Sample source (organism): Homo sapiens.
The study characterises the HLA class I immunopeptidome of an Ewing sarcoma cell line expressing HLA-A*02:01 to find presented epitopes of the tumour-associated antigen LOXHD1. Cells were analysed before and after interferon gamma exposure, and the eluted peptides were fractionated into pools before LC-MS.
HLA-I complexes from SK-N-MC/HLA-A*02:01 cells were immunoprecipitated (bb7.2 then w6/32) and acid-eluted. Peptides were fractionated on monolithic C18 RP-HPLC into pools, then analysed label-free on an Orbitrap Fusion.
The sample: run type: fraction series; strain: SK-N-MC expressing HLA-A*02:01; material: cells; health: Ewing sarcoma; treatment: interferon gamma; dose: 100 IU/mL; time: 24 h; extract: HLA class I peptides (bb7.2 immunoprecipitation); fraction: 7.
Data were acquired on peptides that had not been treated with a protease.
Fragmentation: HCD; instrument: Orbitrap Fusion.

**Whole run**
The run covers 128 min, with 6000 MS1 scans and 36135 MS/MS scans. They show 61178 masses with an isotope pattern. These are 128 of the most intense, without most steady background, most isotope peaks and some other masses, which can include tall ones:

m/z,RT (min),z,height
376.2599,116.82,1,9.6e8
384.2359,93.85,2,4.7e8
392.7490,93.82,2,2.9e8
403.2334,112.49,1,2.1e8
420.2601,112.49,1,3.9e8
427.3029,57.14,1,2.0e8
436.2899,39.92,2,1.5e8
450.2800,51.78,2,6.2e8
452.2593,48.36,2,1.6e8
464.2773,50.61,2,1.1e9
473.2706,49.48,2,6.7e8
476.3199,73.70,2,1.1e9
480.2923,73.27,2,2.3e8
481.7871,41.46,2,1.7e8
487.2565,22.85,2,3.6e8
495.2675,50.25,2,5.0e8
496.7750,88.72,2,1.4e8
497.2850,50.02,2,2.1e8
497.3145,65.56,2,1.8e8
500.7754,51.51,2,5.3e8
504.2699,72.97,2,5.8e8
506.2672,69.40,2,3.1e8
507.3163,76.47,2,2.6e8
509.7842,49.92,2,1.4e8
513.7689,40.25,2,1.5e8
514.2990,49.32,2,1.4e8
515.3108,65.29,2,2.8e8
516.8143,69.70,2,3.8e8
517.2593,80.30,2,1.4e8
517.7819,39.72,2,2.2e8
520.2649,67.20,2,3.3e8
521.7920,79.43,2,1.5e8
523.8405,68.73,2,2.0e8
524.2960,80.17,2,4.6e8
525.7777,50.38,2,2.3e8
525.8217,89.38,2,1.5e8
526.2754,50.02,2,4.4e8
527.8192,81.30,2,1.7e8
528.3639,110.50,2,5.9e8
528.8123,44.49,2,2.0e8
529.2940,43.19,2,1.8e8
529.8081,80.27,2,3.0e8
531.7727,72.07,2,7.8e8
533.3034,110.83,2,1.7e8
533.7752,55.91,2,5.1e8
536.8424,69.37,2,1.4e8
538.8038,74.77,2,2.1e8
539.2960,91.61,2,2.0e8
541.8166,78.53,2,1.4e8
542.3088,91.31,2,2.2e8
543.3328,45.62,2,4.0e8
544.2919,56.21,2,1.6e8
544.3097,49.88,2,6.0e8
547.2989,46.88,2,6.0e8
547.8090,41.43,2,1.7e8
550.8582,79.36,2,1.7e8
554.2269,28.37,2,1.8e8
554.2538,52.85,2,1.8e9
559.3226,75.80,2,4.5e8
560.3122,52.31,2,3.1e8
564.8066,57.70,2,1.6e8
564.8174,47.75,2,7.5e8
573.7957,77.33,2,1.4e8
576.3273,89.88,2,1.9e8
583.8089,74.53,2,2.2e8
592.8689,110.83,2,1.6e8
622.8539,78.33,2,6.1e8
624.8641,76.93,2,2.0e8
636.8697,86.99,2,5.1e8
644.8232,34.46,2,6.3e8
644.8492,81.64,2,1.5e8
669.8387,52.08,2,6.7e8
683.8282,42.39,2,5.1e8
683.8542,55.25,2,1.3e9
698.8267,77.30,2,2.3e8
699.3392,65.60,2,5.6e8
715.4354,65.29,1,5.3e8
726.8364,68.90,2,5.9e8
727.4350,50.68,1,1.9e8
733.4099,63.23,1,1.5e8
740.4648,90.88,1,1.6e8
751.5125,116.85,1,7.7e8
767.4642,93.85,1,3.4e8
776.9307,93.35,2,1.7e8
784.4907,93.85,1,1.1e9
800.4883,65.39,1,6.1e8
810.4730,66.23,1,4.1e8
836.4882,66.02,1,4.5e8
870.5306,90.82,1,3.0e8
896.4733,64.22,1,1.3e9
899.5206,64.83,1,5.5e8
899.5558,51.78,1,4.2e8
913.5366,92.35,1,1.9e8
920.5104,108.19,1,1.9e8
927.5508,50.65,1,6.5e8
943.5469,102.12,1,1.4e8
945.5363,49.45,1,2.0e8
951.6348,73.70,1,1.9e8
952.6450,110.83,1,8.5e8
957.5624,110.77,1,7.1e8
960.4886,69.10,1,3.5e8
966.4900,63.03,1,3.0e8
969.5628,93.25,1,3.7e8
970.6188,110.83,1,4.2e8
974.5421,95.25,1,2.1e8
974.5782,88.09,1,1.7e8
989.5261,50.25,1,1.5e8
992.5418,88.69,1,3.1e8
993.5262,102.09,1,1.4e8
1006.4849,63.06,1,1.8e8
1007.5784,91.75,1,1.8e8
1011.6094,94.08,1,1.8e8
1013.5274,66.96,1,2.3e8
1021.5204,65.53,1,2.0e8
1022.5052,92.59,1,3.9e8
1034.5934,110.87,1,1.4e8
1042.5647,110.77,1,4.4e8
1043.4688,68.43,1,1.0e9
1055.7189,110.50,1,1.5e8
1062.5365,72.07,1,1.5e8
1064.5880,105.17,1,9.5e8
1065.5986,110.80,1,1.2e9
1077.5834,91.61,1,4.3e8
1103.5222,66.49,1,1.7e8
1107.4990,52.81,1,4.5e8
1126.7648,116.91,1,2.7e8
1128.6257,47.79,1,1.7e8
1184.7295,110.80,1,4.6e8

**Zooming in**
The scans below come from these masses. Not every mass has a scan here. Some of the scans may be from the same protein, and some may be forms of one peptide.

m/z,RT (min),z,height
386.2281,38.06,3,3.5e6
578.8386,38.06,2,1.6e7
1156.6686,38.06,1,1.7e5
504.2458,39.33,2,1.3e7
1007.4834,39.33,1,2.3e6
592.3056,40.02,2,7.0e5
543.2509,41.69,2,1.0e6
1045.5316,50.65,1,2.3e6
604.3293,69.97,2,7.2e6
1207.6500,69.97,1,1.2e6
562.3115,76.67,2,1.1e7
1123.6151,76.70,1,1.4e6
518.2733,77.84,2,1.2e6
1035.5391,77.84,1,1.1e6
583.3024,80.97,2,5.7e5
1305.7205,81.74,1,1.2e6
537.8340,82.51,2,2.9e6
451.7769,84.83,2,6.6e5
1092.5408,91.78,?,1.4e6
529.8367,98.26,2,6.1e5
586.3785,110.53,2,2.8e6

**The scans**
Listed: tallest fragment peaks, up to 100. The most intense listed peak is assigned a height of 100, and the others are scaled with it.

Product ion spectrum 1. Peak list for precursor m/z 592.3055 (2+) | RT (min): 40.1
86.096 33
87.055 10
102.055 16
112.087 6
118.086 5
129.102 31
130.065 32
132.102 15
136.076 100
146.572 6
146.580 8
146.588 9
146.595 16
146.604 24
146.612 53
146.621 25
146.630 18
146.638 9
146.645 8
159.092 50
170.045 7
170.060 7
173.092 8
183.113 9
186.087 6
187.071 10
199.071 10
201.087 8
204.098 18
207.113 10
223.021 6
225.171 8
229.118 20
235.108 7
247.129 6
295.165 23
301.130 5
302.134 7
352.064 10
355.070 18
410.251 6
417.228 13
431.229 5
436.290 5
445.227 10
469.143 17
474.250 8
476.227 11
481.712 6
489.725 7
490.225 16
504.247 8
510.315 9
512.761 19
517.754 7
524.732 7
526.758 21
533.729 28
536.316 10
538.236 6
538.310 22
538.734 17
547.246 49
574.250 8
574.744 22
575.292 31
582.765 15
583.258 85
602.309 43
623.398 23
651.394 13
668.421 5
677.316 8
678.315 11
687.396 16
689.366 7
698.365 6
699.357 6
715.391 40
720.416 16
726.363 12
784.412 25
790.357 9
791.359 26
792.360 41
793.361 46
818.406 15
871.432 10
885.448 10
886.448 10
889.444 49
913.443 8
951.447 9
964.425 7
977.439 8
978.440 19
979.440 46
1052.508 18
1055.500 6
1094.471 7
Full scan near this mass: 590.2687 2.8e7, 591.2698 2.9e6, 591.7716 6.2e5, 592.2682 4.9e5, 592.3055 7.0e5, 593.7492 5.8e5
Interpreted peaks: Y immonium 136.076 | b8 889.444 | L/I immonium 86.096 | y2 295.165 | b9^2 526.758 | b9 1052.508 | E immonium 102.055 | y1 132.102 | b7 818.406 | b8^2 445.227 | b8-H2O 871.432 | b9-H2O^2 517.754 | b6 689.366 | y9 1055.500
Peptide: KMKETAEAYL (leaning)
Protein: Endoplasmic reticulum chaperone BiP (HSPA5, P11021) (or a close relative), if the peptide is right

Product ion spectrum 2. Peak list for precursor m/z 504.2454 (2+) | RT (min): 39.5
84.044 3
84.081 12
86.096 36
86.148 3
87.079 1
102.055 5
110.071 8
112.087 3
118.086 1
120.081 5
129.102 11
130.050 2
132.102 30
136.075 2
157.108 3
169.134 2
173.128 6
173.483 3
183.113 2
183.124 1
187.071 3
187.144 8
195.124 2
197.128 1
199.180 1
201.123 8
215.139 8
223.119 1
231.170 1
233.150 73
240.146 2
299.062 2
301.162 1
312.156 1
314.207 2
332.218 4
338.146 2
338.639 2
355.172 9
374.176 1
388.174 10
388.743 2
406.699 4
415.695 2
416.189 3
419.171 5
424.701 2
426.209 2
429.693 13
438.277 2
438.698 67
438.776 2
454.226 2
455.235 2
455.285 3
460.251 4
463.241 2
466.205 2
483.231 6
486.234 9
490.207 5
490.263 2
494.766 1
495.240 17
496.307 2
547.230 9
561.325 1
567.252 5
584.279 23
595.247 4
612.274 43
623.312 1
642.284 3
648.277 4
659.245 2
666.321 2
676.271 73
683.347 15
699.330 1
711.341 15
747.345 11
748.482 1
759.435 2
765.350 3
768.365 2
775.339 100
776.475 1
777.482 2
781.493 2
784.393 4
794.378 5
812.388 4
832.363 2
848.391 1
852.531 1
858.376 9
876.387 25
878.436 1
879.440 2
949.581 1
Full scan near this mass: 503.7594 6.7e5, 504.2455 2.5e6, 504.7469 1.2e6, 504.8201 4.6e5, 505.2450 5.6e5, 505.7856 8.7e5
Interpreted peaks: b7 775.339 | b6 676.271 | y2 233.150 | b8^2 438.698 | b6-CH4SO 612.274 | L/I immonium 86.096 | y1 132.102 | b8 876.387 | p-H2O^2 495.240 | b7-CH4SO 711.341 | b8-H2O^2 429.693 | a7 747.345 | b7^2 388.174 | b8-H2O 858.376 | b5 547.230 | b3-CH4SO 355.172 | internal-VT 201.123 | y2-H2O 215.139 | b5-CH4SO 483.231 | internal-VT-CO 173.128 | b3 419.171 | E immonium 102.055 | b4 490.207 | y3 332.218 | b8-CH4SO 812.388 | a6 648.277 | internal-DA 187.071 | R-NH3 immonium 112.087 | E-H2O immonium 84.044 | b4-CH4SO 426.209 | b6^2 338.639 | internal-VT-H2O 183.113 | b2-CH4SO 240.146 | b6-NH3 659.245 | y3-H2O 314.207 | a8 848.391
Peptide: RM(ox)DAGEVTL (confident)
Protein: Sentrin-specific protease 1 (SENP1, Q9P0U3)

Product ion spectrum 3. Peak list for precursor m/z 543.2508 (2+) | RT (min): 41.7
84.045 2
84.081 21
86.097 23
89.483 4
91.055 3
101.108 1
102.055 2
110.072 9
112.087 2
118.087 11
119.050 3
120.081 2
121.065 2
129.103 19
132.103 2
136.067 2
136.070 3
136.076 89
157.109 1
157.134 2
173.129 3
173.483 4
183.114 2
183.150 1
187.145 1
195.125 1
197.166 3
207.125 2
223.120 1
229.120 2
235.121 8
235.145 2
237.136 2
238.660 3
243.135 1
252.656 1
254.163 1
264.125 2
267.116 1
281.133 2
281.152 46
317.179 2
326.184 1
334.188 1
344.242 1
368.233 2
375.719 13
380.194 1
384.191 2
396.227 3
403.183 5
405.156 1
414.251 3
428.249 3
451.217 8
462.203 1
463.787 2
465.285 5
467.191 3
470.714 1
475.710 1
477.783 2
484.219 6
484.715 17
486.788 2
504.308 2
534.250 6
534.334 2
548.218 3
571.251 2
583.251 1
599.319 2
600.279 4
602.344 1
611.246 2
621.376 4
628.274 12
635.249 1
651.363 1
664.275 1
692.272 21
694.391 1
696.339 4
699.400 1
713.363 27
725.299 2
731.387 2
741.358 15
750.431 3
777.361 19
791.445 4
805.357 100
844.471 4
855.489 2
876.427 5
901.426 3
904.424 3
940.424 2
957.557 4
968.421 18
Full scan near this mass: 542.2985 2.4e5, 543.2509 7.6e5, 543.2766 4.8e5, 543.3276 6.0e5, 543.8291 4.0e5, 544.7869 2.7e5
Interpreted peaks: b7 805.357 | Y immonium 136.076 | y2 281.152 | L/I immonium 86.097 | b6 692.272 | a7 777.361 | b8 968.421 | b8^2 484.715 | b7-CH4SO 741.358 | b6-CH4SO 628.274 | y1 118.087 | p-H2O^2 534.250 | b4-CH4SO 484.219 | b7^2 403.183 | b8-CH4SO 904.424 | b4 548.218 | E immonium 102.055 | R-NH3 immonium 112.087 | E-H2O immonium 84.045 | a8 940.424 | b5-CH4SO 571.251 | a6 664.275 | b8-H2O^2 475.710 | b5 635.249
Peptide: RM(ox)EDSGIYV (confident)
Protein: Vascular cell adhesion protein 1 (VCAM1, P19320)
Looks chimeric with: KLIEHPHVL (2+), giving y1 132.103 | y3 368.233 | y4 465.285 | y5 602.344 | b5 621.376 | y6 731.387 | y7 844.471 | b7 855.489 | y8 957.557

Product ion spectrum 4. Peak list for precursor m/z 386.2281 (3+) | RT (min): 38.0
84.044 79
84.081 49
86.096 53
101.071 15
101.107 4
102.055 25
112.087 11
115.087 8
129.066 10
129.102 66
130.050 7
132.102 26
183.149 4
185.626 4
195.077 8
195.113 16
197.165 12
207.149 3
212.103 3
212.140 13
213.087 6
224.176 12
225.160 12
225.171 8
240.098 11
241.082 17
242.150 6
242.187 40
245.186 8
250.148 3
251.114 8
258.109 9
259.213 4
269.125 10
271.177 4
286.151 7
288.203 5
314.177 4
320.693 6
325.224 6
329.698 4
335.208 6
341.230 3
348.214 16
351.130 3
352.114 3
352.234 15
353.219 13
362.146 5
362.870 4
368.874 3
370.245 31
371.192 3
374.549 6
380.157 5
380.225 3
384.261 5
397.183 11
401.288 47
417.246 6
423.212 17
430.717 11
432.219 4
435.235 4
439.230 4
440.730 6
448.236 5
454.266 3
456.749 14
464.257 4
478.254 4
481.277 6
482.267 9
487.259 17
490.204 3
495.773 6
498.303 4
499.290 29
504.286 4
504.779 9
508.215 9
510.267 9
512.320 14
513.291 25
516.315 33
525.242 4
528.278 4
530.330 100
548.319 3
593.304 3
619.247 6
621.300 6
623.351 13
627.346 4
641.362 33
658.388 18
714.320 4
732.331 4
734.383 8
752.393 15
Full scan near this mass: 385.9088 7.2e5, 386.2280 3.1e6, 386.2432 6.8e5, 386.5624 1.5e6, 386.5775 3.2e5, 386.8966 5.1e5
Interpreted peaks: y4 530.330 | E-H2O immonium 84.044 | L/I immonium 86.096 | K-NH3 immonium 84.081 | y3 401.288 | b2 242.187 | y5-NH3 641.362 | b3 370.245 | b4 499.290 | y1 132.102 | E immonium 102.055 | b8^2 513.291 | y5 658.388 | b3-H2O 352.234 | Q immonium 101.071 | b7^2 456.749 | y4-H2O 512.320 | b3-NH3 353.219 | b2-H2O 224.176 | b2-NH3 225.160 | R-NH3 immonium 112.087 | internal-QE-H2O 240.098 | internal-QE 258.109 | b8-NH3^2 504.779 | y2 245.186 | internal-ER 286.151 | b4-H2O 481.277 | y5-H2O^2 320.693 | internal-LQ 242.150 | b7-NH3^2 448.236 | y3-NH3 384.261 | y5^2 329.698 | b8-H2O^2 504.286 | b3^2 185.626 | b5 627.346 | a1 101.107 | b5^2 314.177 | b4^2 250.148 | internal-LQE 371.192 | p-H2O^3 380.225
Peptide: KLQEQERLL (confident)
Protein: Guanylate-binding protein 2 (GBP2, P32456)

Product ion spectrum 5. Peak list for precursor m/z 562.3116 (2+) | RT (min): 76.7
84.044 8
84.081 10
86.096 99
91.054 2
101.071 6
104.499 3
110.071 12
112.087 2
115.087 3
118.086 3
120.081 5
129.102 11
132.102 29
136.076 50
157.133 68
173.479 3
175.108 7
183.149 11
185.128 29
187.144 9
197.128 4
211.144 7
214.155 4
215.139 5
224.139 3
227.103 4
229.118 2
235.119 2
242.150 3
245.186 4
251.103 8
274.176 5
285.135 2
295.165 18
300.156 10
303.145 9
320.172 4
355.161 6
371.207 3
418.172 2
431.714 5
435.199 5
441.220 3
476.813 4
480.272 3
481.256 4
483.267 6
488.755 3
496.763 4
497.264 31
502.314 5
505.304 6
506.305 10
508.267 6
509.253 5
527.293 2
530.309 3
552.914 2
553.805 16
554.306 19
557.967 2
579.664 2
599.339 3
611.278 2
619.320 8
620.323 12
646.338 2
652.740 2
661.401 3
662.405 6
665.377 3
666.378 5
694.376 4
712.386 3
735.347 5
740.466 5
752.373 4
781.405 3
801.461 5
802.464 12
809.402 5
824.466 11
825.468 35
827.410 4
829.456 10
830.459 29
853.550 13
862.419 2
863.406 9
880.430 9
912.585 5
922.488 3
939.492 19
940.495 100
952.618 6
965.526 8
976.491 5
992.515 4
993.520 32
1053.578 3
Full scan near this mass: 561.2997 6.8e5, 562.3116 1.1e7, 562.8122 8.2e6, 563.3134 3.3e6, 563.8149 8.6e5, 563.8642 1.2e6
Interpreted peaks: L/I immonium 86.096 | a2 157.133 | Y immonium 136.076 | y1 132.102 | b2 185.128 | y7 939.492 | y2 295.165 | y6 824.466 | b3 300.156 | b7 829.456 | b5 619.320 | y4 505.304 | internal-DYR 435.199 | a7 801.461 | b8 992.515 | b8^2 496.763 | y5 661.401 | internal-YRPL 530.309 | R-NH3 immonium 112.087
Peptide: ALDYRPLYL (confident)
Protein: Autophagy-related protein 2 homolog B (ATG2B, Q96BY7)

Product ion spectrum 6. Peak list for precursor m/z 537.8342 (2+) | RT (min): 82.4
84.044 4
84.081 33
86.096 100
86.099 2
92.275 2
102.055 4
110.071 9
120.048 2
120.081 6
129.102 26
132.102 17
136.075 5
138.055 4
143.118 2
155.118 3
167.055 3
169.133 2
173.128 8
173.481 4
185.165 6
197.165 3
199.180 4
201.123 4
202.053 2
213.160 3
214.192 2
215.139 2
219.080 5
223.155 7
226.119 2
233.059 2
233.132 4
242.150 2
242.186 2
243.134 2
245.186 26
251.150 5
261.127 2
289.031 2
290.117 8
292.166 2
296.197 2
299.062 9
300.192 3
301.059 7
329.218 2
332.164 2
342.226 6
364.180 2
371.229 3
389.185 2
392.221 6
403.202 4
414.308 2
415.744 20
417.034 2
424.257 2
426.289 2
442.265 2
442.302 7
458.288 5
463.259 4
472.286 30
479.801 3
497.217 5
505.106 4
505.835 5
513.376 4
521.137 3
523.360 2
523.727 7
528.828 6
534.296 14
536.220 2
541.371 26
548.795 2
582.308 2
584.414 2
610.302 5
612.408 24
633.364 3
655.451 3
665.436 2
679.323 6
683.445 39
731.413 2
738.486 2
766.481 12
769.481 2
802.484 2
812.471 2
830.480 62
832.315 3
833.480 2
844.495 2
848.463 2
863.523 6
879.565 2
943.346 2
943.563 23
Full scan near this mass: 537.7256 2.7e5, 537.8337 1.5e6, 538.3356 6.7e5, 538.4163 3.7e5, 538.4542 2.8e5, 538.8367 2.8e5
Interpreted peaks: L/I immonium 86.096 | b8 830.480 | b7 683.445 | K-NH3 immonium 84.081 | b9^2 472.286 | b5 541.371 | y2 245.186 | b6 612.408 | b9 943.563 | b8^2 415.744 | y1 132.102 | y5 534.296 | b8-CH4SO 766.481 | internal-LS-CO 173.128 | internal-AAM(ox) 290.117 | b4 442.302 | b7^2 342.226 | y3 392.221 | internal-LV-CO 185.165 | p-H2O^2 528.828 | p-CH4SO^2 505.835 | internal-AM(ox) 219.080 | y4 463.259 | a5 513.376 | internal-M(ox)L-CO 233.132 | internal-LS 201.123 | internal-AAM(ox)L 403.202 | y6 633.364 | internal-LV 213.160 | a7 655.451 | internal-SLV 300.192 | internal-SLVA 371.229 | internal-M(ox)L 261.127 | b9-CH4SO 879.565 | b2 242.186 | b7-H2O 665.436 | a6 584.414 | b3 329.218 | b8-H2O 812.471 | a8 802.484 | internal-AM(ox)L 332.164 | internal-VAAM(ox) 389.185 | y8 833.480 | b5-H2O 523.360 | a4 414.308 | internal-VAA 242.150 | y8-CH4SO 769.481 | a2 214.192
Peptide: KLSLVAAM(ox)LL (confident)
Protein: Endoplasmic reticulum chaperone BiP (HSPA5, P11021)

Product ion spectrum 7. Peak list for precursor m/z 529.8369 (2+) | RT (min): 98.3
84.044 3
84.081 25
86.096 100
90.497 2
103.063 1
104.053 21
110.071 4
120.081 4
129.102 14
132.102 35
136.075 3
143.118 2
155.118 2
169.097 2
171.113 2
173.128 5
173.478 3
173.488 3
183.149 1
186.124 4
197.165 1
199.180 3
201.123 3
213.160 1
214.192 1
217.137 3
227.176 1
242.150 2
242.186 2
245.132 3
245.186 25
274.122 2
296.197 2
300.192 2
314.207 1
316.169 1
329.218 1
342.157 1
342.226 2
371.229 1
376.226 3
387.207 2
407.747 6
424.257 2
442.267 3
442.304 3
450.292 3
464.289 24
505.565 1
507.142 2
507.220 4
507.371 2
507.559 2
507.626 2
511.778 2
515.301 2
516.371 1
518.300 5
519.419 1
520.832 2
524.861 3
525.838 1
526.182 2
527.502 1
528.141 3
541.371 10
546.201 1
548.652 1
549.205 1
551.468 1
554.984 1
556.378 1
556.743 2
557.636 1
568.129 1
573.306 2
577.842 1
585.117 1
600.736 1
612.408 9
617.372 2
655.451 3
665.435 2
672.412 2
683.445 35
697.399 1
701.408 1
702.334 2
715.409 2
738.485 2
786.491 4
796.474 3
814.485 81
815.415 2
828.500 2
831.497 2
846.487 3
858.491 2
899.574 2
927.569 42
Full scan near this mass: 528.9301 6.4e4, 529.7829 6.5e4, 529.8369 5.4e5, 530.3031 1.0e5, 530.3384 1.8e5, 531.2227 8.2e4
Against scan 6, the neutral mass is about 15.99 Da lighter. Recurring here: scan 6's b3, b4, b5, b6, b7, b7^2, y1 and y2. Shifted by that mass, divided by the ion's charge: scan 6's b8 to 814.485, b8^2 to 407.747, b9 to 927.569, b9^2 to 464.289, y3 to 376.226.
Interpreted peaks: L/I immonium 86.096 | b8 814.485 | b9 927.569 | y1 132.102 | b7 683.445 | K-NH3 immonium 84.081 | y2 245.186 | b9^2 464.289 | M immonium 104.053 | b5 541.371 | b6 612.408 | b8^2 407.747 | internal-LS-CO 173.128 | y5 518.300 | a8 786.491 | y3 376.226 | internal-LS 201.123 | internal-ML-CO 217.137 | a7 655.451 | b4 442.304 | b8-H2O 796.474 | internal-ML 245.132 | p-H2O^2 520.832 | internal-AAML 387.207 | internal-SLV 300.192 | b7^2 342.226 | internal-AAM 274.122 | a9 899.574 | internal-VAA 242.150 | internal-VA 171.113 | b7-H2O 665.435 | b2 242.186 | internal-LSL-H2O 296.197 | y6 617.372 | internal-VA-CO 143.118 | internal-SLVA 371.229 | b3 329.218 | internal-LV 213.160 | internal-AML 316.169 | y2-H2O 227.176 | a2 214.192 | internal-LSL 314.207
Peptide: KLSLVAAMLL (confident)
Protein: Endoplasmic reticulum chaperone BiP (HSPA5, P11021)

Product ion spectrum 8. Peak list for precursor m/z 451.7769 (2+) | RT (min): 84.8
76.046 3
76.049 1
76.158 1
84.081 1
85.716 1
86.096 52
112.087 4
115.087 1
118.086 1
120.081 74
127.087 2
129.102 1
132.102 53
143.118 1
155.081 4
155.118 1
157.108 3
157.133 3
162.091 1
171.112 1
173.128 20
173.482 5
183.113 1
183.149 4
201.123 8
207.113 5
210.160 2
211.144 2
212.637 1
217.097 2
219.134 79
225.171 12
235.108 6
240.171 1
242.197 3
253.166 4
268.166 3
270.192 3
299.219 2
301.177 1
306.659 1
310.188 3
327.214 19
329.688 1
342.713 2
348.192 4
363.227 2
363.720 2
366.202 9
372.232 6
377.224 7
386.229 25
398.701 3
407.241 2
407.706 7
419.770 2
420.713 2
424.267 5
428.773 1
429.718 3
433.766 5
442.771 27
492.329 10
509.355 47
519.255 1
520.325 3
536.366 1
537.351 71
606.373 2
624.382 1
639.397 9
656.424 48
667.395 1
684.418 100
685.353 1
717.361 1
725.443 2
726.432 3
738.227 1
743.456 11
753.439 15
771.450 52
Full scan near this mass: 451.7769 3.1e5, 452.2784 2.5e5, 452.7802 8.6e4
Interpreted peaks: b6 684.418 | y2 219.134 | F immonium 120.081 | b5 537.351 | y1 132.102 | b7 771.450 | L/I immonium 86.096 | a6 656.424 | a5 509.355 | p-H2O^2 442.771 | b7^2 386.229 | b3 327.214 | b7-H2O 753.439 | a7 743.456 | y3 366.202 | y2-H2O 201.123 | b7-H2O^2 377.224 | internal-FS 235.108 | b4 424.267 | internal-FS-CO 207.113 | b2-NH3 253.166 | y3-H2O 348.192 | R-NH3 immonium 112.087 | internal-PL-CO 183.149 | internal-GP 155.081 | b2 270.192 | internal-LGP 268.166 | b5-NH3 520.325 | b3-NH3 310.188 | a2 242.197 | b6^2 342.713 | internal-GP-CO 127.087 | internal-FS-H2O 217.097 | internal-PL 211.144 | a3 299.219 | b4-NH3 407.241 | internal-LG-CO 143.118 | b6-NH3 667.395 | b4^2 212.637 | internal-LG 171.112
Peptide: RLGPLFSL (confident)
Protein: 26S proteasome non-ATPase regulatory subunit 5 (PSMD5, Q16401)

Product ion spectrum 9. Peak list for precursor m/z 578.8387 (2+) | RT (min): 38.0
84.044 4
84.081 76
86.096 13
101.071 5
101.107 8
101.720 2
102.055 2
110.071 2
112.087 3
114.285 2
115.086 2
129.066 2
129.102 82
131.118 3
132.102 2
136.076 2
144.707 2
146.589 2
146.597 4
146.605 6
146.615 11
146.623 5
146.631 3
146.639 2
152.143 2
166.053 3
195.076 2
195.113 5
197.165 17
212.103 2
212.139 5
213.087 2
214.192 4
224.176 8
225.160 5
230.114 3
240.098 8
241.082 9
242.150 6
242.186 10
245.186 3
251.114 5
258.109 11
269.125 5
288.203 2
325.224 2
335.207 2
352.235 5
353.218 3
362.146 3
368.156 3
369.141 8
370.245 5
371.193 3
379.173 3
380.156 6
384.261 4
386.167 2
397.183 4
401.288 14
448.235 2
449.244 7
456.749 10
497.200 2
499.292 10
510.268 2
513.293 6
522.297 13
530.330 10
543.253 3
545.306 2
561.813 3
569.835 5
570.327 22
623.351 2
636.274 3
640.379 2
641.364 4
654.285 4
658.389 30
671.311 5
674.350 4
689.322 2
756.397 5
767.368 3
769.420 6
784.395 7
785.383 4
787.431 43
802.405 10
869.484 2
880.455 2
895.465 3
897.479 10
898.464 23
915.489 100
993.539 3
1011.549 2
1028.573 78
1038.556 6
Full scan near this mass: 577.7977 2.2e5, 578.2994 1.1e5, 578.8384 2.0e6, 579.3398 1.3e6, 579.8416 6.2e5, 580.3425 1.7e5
Same neutral mass as scan 4, in a different charge state and at about the same time. The peaks in common include that scan's b4, b7^2, b8^2, y1, y2, y3, y4 and y5.
Interpreted peaks: y7 915.489 | y8 1028.573 | K-NH3 immonium 84.081 | y6 787.431 | y5 658.389 | y7-NH3 898.464 | p-NH3^2 570.327 | y3 401.288 | L/I immonium 86.096 | internal-QE 258.109 | b7^2 456.749 | y7-H2O 897.479 | b4 499.292 | b2 242.186 | y4 530.330 | internal-QE-H2O 240.098 | a1 101.107 | b2-H2O 224.176 | y7-H2O^2 449.244 | internal-LQ 242.150 | b8^2 513.293 | y6-H2O 769.420 | p-H2O^2 569.835 | b2-NH3 225.160 | Q immonium 101.071 | b3-H2O 352.235 | b3 370.245 | y5-NH3 641.364 | a2 214.192 | E-H2O immonium 84.044 | y3-NH3 384.261 | y2 245.186 | R-NH3 immonium 112.087 | internal-EQER 543.253 | internal-QEQ-H2O 368.156 | internal-QE-CO 230.114 | b3-NH3 353.218 | b7-NH3 895.465 | internal-LQE 371.193 | internal-QEQ 386.167 | y1 132.102 | b7-NH3^2 448.235 | y8-NH3 1011.549 | y5-H2O 640.379 | E immonium 102.055
Peptide: KLQEQERLL (confident)
Protein: Guanylate-binding protein 2 (GBP2, P32456)

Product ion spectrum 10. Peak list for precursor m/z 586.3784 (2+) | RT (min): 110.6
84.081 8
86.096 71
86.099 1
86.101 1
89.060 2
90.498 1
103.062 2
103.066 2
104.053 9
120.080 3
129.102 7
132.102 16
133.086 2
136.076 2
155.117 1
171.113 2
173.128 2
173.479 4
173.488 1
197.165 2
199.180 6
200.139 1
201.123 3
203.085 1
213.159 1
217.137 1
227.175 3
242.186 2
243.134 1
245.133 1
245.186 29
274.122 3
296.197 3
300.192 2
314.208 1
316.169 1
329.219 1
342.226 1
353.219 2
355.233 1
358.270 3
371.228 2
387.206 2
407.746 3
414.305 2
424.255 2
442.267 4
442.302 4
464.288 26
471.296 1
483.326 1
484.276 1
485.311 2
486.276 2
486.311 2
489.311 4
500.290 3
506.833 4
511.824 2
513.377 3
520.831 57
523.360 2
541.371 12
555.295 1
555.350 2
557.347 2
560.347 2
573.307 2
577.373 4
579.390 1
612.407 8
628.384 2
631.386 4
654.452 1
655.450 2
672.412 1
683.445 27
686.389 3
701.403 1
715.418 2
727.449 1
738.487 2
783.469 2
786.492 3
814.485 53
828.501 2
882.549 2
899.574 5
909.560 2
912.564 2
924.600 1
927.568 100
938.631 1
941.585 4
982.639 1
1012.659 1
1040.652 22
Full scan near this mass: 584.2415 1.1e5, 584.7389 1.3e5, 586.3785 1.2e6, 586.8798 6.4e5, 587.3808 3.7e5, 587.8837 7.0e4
Relative to scan 7, the neutral mass is about 113.08 Da heavier. The peaks in common include scan 7's b7, b7^2, b8, b8^2, b9, b9^2, y1 and y2. Shifted by that mass: scan 7's y3 to 489.311 (y4 here), y5 to 631.386 (y6 here).
Interpreted peaks: b9 927.568 | L/I immonium 86.096 | b10^2 520.831 | b8 814.485 | y2 245.186 | b7 683.445 | b9^2 464.288 | b10 1040.652 | y1 132.102 | b5 541.371 | M immonium 104.053 | b6 612.407 | K-NH3 immonium 84.081 | a9 899.574 | b4 442.302 | p-H2O^2 577.373 | y4 489.311 | y6 631.386 | y3 358.270 | internal-AAM 274.122 | y2-H2O 227.175 | internal-LS 201.123 | a5 513.377 | internal-LSL-H2O 296.197 | a8 786.492 | b8^2 407.746 | internal-SLV 300.192 | b9-H2O 909.560 | a7 655.450 | internal-AAML 387.206 | b10-H2O^2 511.824 | internal-LS-CO 173.128 | internal-VA 171.113 | y9-H2O 912.564 | internal-SLVA 371.228 | a4 414.305 | y5 560.347 | b2 242.186 | b5-H2O 523.360 | b7^2 342.226 | internal-ML 245.133 | internal-AML 316.169 | internal-AM 203.085 | internal-ML-CO 217.137 | internal-LV 213.159 | internal-LSL 314.208 | internal-LVAA 355.233 | a10 1012.659 | b3 329.219
Peptide: KLSLVAAMLLL (confident)
Protein: Endoplasmic reticulum chaperone BiP (HSPA5, P11021)

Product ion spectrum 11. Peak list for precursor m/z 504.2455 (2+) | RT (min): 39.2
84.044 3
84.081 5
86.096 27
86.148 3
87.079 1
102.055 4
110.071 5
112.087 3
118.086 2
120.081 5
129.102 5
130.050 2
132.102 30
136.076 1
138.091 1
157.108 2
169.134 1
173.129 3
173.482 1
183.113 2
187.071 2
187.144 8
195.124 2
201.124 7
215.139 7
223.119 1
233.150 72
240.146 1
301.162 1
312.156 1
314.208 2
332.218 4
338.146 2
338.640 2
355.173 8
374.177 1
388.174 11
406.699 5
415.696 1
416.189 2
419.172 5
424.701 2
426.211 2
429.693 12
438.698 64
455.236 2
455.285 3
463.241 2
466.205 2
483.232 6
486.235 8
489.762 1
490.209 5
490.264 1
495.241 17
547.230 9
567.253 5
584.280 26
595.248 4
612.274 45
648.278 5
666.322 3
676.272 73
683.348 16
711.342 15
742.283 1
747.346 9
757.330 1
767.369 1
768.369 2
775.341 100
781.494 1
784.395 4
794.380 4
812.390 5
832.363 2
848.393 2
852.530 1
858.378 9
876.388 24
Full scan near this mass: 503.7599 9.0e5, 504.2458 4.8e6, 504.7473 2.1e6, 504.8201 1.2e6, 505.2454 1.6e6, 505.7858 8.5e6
Same precursor as scan 2 and at about the same time. Shared peaks include scan 2's b6^2, b7, b7^2, b8, b8^2, y1, y2 and y3.
Interpreted peaks: b7 775.341 | b6 676.272 | y2 233.150 | b8^2 438.698 | b6-CH4SO 612.274 | y1 132.102 | L/I immonium 86.096 | b8 876.388 | p-H2O^2 495.241 | b7-CH4SO 711.342 | b8-H2O^2 429.693 | b7^2 388.174 | a7 747.346 | b8-H2O 858.378 | b5 547.230 | b3-CH4SO 355.173 | internal-VT 201.124 | y2-H2O 215.139 | b5-CH4SO 483.232 | b3 419.172 | b4 490.209 | a6 648.278 | b8-CH4SO 812.390 | y3 332.218 | E immonium 102.055 | internal-VT-CO 173.129 | R-NH3 immonium 112.087 | E-H2O immonium 84.044 | b6^2 338.640 | internal-VT-H2O 183.113 | internal-DA 187.071 | b4-CH4SO 426.211 | y3-H2O 314.208 | a8 848.393 | b2-CH4SO 240.146 | b7-H2O 757.330
Peptide: RM(ox)DAGEVTL (confident)
Protein: Sentrin-specific protease 1 (SENP1, Q9P0U3)

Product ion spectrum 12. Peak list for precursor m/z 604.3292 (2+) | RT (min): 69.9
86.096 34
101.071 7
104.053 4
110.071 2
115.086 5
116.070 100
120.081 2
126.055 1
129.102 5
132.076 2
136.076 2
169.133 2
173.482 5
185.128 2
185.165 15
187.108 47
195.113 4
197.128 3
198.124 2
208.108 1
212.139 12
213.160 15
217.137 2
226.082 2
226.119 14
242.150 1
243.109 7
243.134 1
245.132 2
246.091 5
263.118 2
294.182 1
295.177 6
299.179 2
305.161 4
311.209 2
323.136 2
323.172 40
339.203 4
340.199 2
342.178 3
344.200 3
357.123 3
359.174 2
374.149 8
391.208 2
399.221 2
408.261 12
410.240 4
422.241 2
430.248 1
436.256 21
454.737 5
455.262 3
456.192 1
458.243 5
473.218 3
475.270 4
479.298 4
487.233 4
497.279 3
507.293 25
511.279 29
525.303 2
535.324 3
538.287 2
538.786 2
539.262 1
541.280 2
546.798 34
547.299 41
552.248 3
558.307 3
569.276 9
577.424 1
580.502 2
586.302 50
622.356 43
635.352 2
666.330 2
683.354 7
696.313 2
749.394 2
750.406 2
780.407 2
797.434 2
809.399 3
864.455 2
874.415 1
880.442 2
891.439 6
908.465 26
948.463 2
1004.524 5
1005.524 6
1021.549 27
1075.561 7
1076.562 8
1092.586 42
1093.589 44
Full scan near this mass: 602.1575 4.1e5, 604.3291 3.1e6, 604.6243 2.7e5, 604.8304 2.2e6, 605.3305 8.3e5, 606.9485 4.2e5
Interpreted peaks: y1 116.070 | b5 586.302 | y2 187.108 | b10 13C 1093.589 | y6 622.356 | b10 1092.586 | internal-QPP 323.172 | L/I immonium 86.096 | b9 1021.549 | b8 908.465 | internal-PPQIA 507.293 | internal-PPQI 436.256 | b2 213.160 | a2 185.165 | internal-QP 226.119 | b5-NH3 569.276 | internal-MNQ 374.149 | b10-NH3 13C 1076.562 | b6 683.354 | internal-NQ 243.109 | Q immonium 101.071 | b10-NH3 1075.561 | b8-NH3 891.439 | b9-NH3 13C 1005.524 | b9-NH3 1004.524 | b4 458.243 | internal-MN 246.091 | internal-PQI 339.203 | y4-H2O 410.240 | internal-LMNQ 487.233 | M immonium 104.053 | internal-PP 195.113 | b3 344.200 | a5 558.307 | internal-QP-CO 198.124 | y5 525.303 | internal-LM-CO 217.137 | b6-NH3 666.330 | internal-IA 185.128 | internal-LMN 359.174 | b7 780.407 | y8 864.455 | internal-LM 245.132 | internal-QI 242.150 | a4 430.248
Peptide: VLMNQPPQIAP (confident)
Protein: Eukaryotic translation initiation factor 4 gamma 1 (EIF4G1, Q04637)

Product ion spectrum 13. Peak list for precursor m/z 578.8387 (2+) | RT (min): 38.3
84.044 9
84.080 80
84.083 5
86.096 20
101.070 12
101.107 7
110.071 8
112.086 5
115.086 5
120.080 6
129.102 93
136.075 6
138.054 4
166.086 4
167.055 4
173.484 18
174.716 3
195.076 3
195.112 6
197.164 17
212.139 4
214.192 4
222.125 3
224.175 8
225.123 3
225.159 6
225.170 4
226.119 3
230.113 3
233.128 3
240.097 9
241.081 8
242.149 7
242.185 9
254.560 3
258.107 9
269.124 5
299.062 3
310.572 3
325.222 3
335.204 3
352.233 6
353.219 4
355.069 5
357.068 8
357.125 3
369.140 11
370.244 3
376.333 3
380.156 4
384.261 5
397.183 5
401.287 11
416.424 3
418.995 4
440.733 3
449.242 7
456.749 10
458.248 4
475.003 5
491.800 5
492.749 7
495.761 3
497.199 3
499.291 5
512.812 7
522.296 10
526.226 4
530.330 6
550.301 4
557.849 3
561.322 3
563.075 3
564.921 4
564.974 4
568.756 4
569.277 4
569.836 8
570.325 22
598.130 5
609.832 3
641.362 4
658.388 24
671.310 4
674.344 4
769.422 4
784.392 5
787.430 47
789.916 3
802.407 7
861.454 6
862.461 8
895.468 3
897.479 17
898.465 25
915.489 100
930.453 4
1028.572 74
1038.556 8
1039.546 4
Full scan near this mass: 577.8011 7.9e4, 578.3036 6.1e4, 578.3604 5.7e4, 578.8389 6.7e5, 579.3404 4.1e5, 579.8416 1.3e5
The same precursor as scan 9 and at about the same time. The peaks in common include scan 9's b4, b7^2, y3, y4, y5, y6, y7 and y8.
Interpreted peaks: y7 915.489 | K-NH3 immonium 84.080 | y8 1028.572 | y6 787.430 | y7-NH3 898.465 | y5 658.388 | p-NH3^2 570.325 | L/I immonium 86.096 | y7-H2O 897.479 | Q immonium 101.070 | y3 401.287 | b7^2 456.749 | E-H2O immonium 84.044 | internal-QE 258.107 | b2 242.185 | internal-QE-H2O 240.097 | p-H2O^2 569.836 | b2-H2O 224.175 | y7-H2O^2 449.242 | internal-LQ 242.149 | a1 101.107 | y4 530.330 | b3-H2O 352.233 | b2-NH3 225.159 | b4 499.291 | R-NH3 immonium 112.086 | y3-NH3 384.261 | b3-NH3 353.219 | y6-H2O 769.422 | y5-NH3 641.362 | y7^2 458.248 | a2 214.192 | b3 370.244 | b7-NH3 895.468 | internal-QE-CO 230.113
Peptide: KLQEQERLL (confident)
Protein: Guanylate-binding protein 2 (GBP2, P32456)

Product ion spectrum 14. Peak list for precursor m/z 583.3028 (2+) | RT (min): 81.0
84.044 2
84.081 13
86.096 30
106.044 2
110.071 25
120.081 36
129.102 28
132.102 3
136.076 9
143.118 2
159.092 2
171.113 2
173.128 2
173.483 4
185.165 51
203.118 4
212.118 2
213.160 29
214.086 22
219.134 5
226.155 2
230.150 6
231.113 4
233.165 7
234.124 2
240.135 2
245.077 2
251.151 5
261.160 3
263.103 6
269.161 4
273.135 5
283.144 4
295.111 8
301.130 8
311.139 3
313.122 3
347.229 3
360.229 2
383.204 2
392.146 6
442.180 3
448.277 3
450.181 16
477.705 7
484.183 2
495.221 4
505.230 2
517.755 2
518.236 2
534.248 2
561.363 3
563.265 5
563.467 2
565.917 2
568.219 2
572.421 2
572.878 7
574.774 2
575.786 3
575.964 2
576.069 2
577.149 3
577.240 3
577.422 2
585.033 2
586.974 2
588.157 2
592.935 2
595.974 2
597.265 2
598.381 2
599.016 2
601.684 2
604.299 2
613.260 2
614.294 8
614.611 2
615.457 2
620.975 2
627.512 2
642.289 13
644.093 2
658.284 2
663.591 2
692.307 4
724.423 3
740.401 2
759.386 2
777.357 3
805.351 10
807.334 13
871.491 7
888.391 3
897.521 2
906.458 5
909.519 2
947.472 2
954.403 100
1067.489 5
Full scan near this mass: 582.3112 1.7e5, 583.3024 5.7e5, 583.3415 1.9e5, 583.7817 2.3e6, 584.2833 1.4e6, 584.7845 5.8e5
Interpreted peaks: F immonium 120.081 | L/I immonium 86.096 | K-NH3 immonium 84.081 | Y immonium 136.076 | b2 295.111 | y7 871.491 | y2 219.134 | b2-CH4SO 231.113 | y4 448.277 | y6 724.423 | b3 442.180 | y3 347.229 | y1 132.102 | y5 561.363 | b8^2 517.755 | b7 947.472
Peptide: FM(ox)FYLTKSL (confident)
Protein: Transport and Golgi organization protein 1 homolog (MIA3, Q5JRA6)
Looks chimeric with: VIFDEIHYM (2+), giving b2 213.160 | y2 313.122 | b3 360.229 | y3 450.181 | y4 563.265 | b5 604.299 | y5 692.307 | y6 807.334 | y7 954.403 | y8 1067.489

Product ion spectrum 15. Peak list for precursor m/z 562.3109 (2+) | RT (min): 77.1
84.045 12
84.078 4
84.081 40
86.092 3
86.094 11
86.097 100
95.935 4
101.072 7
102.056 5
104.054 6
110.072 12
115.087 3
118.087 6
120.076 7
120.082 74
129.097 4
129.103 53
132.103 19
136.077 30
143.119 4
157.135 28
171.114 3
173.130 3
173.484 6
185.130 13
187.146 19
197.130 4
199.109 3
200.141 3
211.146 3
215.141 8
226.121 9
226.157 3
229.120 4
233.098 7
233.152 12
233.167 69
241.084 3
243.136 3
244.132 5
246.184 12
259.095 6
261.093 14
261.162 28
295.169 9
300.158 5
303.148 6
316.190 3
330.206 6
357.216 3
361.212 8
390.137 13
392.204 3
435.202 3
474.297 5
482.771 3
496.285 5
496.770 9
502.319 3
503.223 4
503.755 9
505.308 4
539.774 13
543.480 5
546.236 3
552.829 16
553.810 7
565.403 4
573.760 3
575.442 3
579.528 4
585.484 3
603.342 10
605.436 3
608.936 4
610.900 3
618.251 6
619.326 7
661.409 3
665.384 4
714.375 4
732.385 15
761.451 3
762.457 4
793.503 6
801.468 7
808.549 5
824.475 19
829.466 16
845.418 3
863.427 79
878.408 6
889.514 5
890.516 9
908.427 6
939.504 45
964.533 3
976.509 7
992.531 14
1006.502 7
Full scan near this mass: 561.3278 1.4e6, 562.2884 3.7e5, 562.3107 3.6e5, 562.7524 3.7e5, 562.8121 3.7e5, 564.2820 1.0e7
The same precursor as scan 5 and at about the same time. Recurring here: scan 5's b8, b8^2, y1, y2, y4, y5, y6 and y7.
Interpreted peaks: L/I immonium 86.097 | y7 939.504 | Y immonium 136.077 | a2 157.135 | y1 132.103 | y6 824.475 | b7 829.466 | b8 992.531 | b2 185.130 | y2 295.169 | b8^2 496.770 | b5 619.326 | a7 801.468 | b3 300.158 | y4 505.308 | y5 661.409 | internal-DYR 435.202 | a8 964.533
Peptide: ALDYRPLYL (confident)
Protein: Autophagy-related protein 2 homolog B (ATG2B, Q96BY7)
Looks chimeric with: FIMEELDKV (2+), giving y1 118.087 | y2 246.184 | b2 261.162 | y3 361.212 | b3 392.204 | y4 474.297 | y5 603.342 | y6 732.385 | y7 863.427 | b7 878.408 | y8 976.509 | b8 1006.502

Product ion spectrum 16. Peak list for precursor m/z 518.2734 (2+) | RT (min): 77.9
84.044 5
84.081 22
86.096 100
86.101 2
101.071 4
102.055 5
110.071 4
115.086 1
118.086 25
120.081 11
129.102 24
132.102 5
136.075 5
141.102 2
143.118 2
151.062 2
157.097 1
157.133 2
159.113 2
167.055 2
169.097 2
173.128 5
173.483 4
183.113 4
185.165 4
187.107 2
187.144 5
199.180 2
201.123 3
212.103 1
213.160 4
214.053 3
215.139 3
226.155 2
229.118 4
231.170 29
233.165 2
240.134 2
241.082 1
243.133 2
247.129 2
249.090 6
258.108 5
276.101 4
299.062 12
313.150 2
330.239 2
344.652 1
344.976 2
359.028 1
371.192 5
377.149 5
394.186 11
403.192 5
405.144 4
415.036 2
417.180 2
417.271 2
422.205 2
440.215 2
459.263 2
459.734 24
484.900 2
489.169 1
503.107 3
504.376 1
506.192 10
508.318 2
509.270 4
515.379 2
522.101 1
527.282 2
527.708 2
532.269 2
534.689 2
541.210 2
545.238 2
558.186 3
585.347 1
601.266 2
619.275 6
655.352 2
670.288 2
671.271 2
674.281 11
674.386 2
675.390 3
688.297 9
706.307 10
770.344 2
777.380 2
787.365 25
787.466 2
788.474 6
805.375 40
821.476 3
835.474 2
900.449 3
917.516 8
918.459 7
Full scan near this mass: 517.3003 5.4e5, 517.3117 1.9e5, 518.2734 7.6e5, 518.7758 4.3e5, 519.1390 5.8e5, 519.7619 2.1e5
Interpreted peaks: L/I immonium 86.096 | b7 805.375 | y2 231.170 | b7-H2O 787.365 | y1 118.086 | b4 506.192 | b6 706.307 | b6-H2O 688.297 | b8 918.459 | b5 619.275 | b2 249.090 | b3 377.149 | E-H2O immonium 84.044 | internal-QE 258.108 | internal-LS-CO 173.128 | internal-QEL 371.192 | E immonium 102.055 | internal-LS-H2O 183.113 | internal-M(ox)Q 276.101 | Q immonium 101.071 | y2-H2O 213.160 | p-H2O^2 509.270 | internal-M(ox)QE 405.144 | b8-H2O 900.449 | internal-LS 201.123 | internal-EL-CO 215.139 | a7 777.380 | y3 330.239 | internal-EL 243.133 | b5-H2O 601.266 | internal-SV 187.107 | y4 417.271 | b3-CH4SO 313.150 | internal-SV-CO 159.113 | internal-SV-H2O 169.097 | b4-NH3 489.169
Peptide: TM(ox)QELSVLV (confident)
Protein: Guanine nucleotide exchange factor for Rab-3A (RAB3IL1, Q8TBN0)

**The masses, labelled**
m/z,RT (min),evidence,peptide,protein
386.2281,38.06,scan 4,KLQEQERLL,GBP2
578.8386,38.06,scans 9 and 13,KLQEQERLL,GBP2
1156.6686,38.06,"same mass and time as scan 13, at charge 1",KLQEQERLL,GBP2
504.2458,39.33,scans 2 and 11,RM(ox)DAGEVTL,SENP1
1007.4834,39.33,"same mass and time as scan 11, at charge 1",RM(ox)DAGEVTL,SENP1
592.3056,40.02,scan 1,KMKETAEAYL (uncertain),"HSPA5 (or a close relative), if the peptide is right"
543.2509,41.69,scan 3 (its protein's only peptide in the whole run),RM(ox)EDSGIYV,VCAM1 (rests on one peptide)
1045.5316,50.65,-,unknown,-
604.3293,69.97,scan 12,VLMNQPPQIAP,EIF4G1
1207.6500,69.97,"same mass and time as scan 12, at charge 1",VLMNQPPQIAP,EIF4G1
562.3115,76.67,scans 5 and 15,ALDYRPLYL,ATG2B
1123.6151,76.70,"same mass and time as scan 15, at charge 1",ALDYRPLYL,ATG2B
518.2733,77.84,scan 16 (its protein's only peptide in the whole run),TM(ox)QELSVLV,RAB3IL1 (rests on one peptide)
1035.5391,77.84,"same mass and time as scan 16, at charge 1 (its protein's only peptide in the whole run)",TM(ox)QELSVLV,RAB3IL1 (rests on one peptide)
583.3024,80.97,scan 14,FM(ox)FYLTKSL,MIA3
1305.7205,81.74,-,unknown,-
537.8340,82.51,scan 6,KLSLVAAM(ox)LL,HSPA5
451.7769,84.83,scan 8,RLGPLFSL,PSMD5
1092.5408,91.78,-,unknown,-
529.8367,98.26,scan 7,KLSLVAAMLL,HSPA5
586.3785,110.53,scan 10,KLSLVAAMLLL,HSPA5

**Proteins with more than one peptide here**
- Scans 6, 7 and 10: 2 peptides of Endoplasmic reticulum chaperone BiP (HSPA5, P11021). These scans cover residues 2-12 of its 654 residues. Scan 1 may belong here too.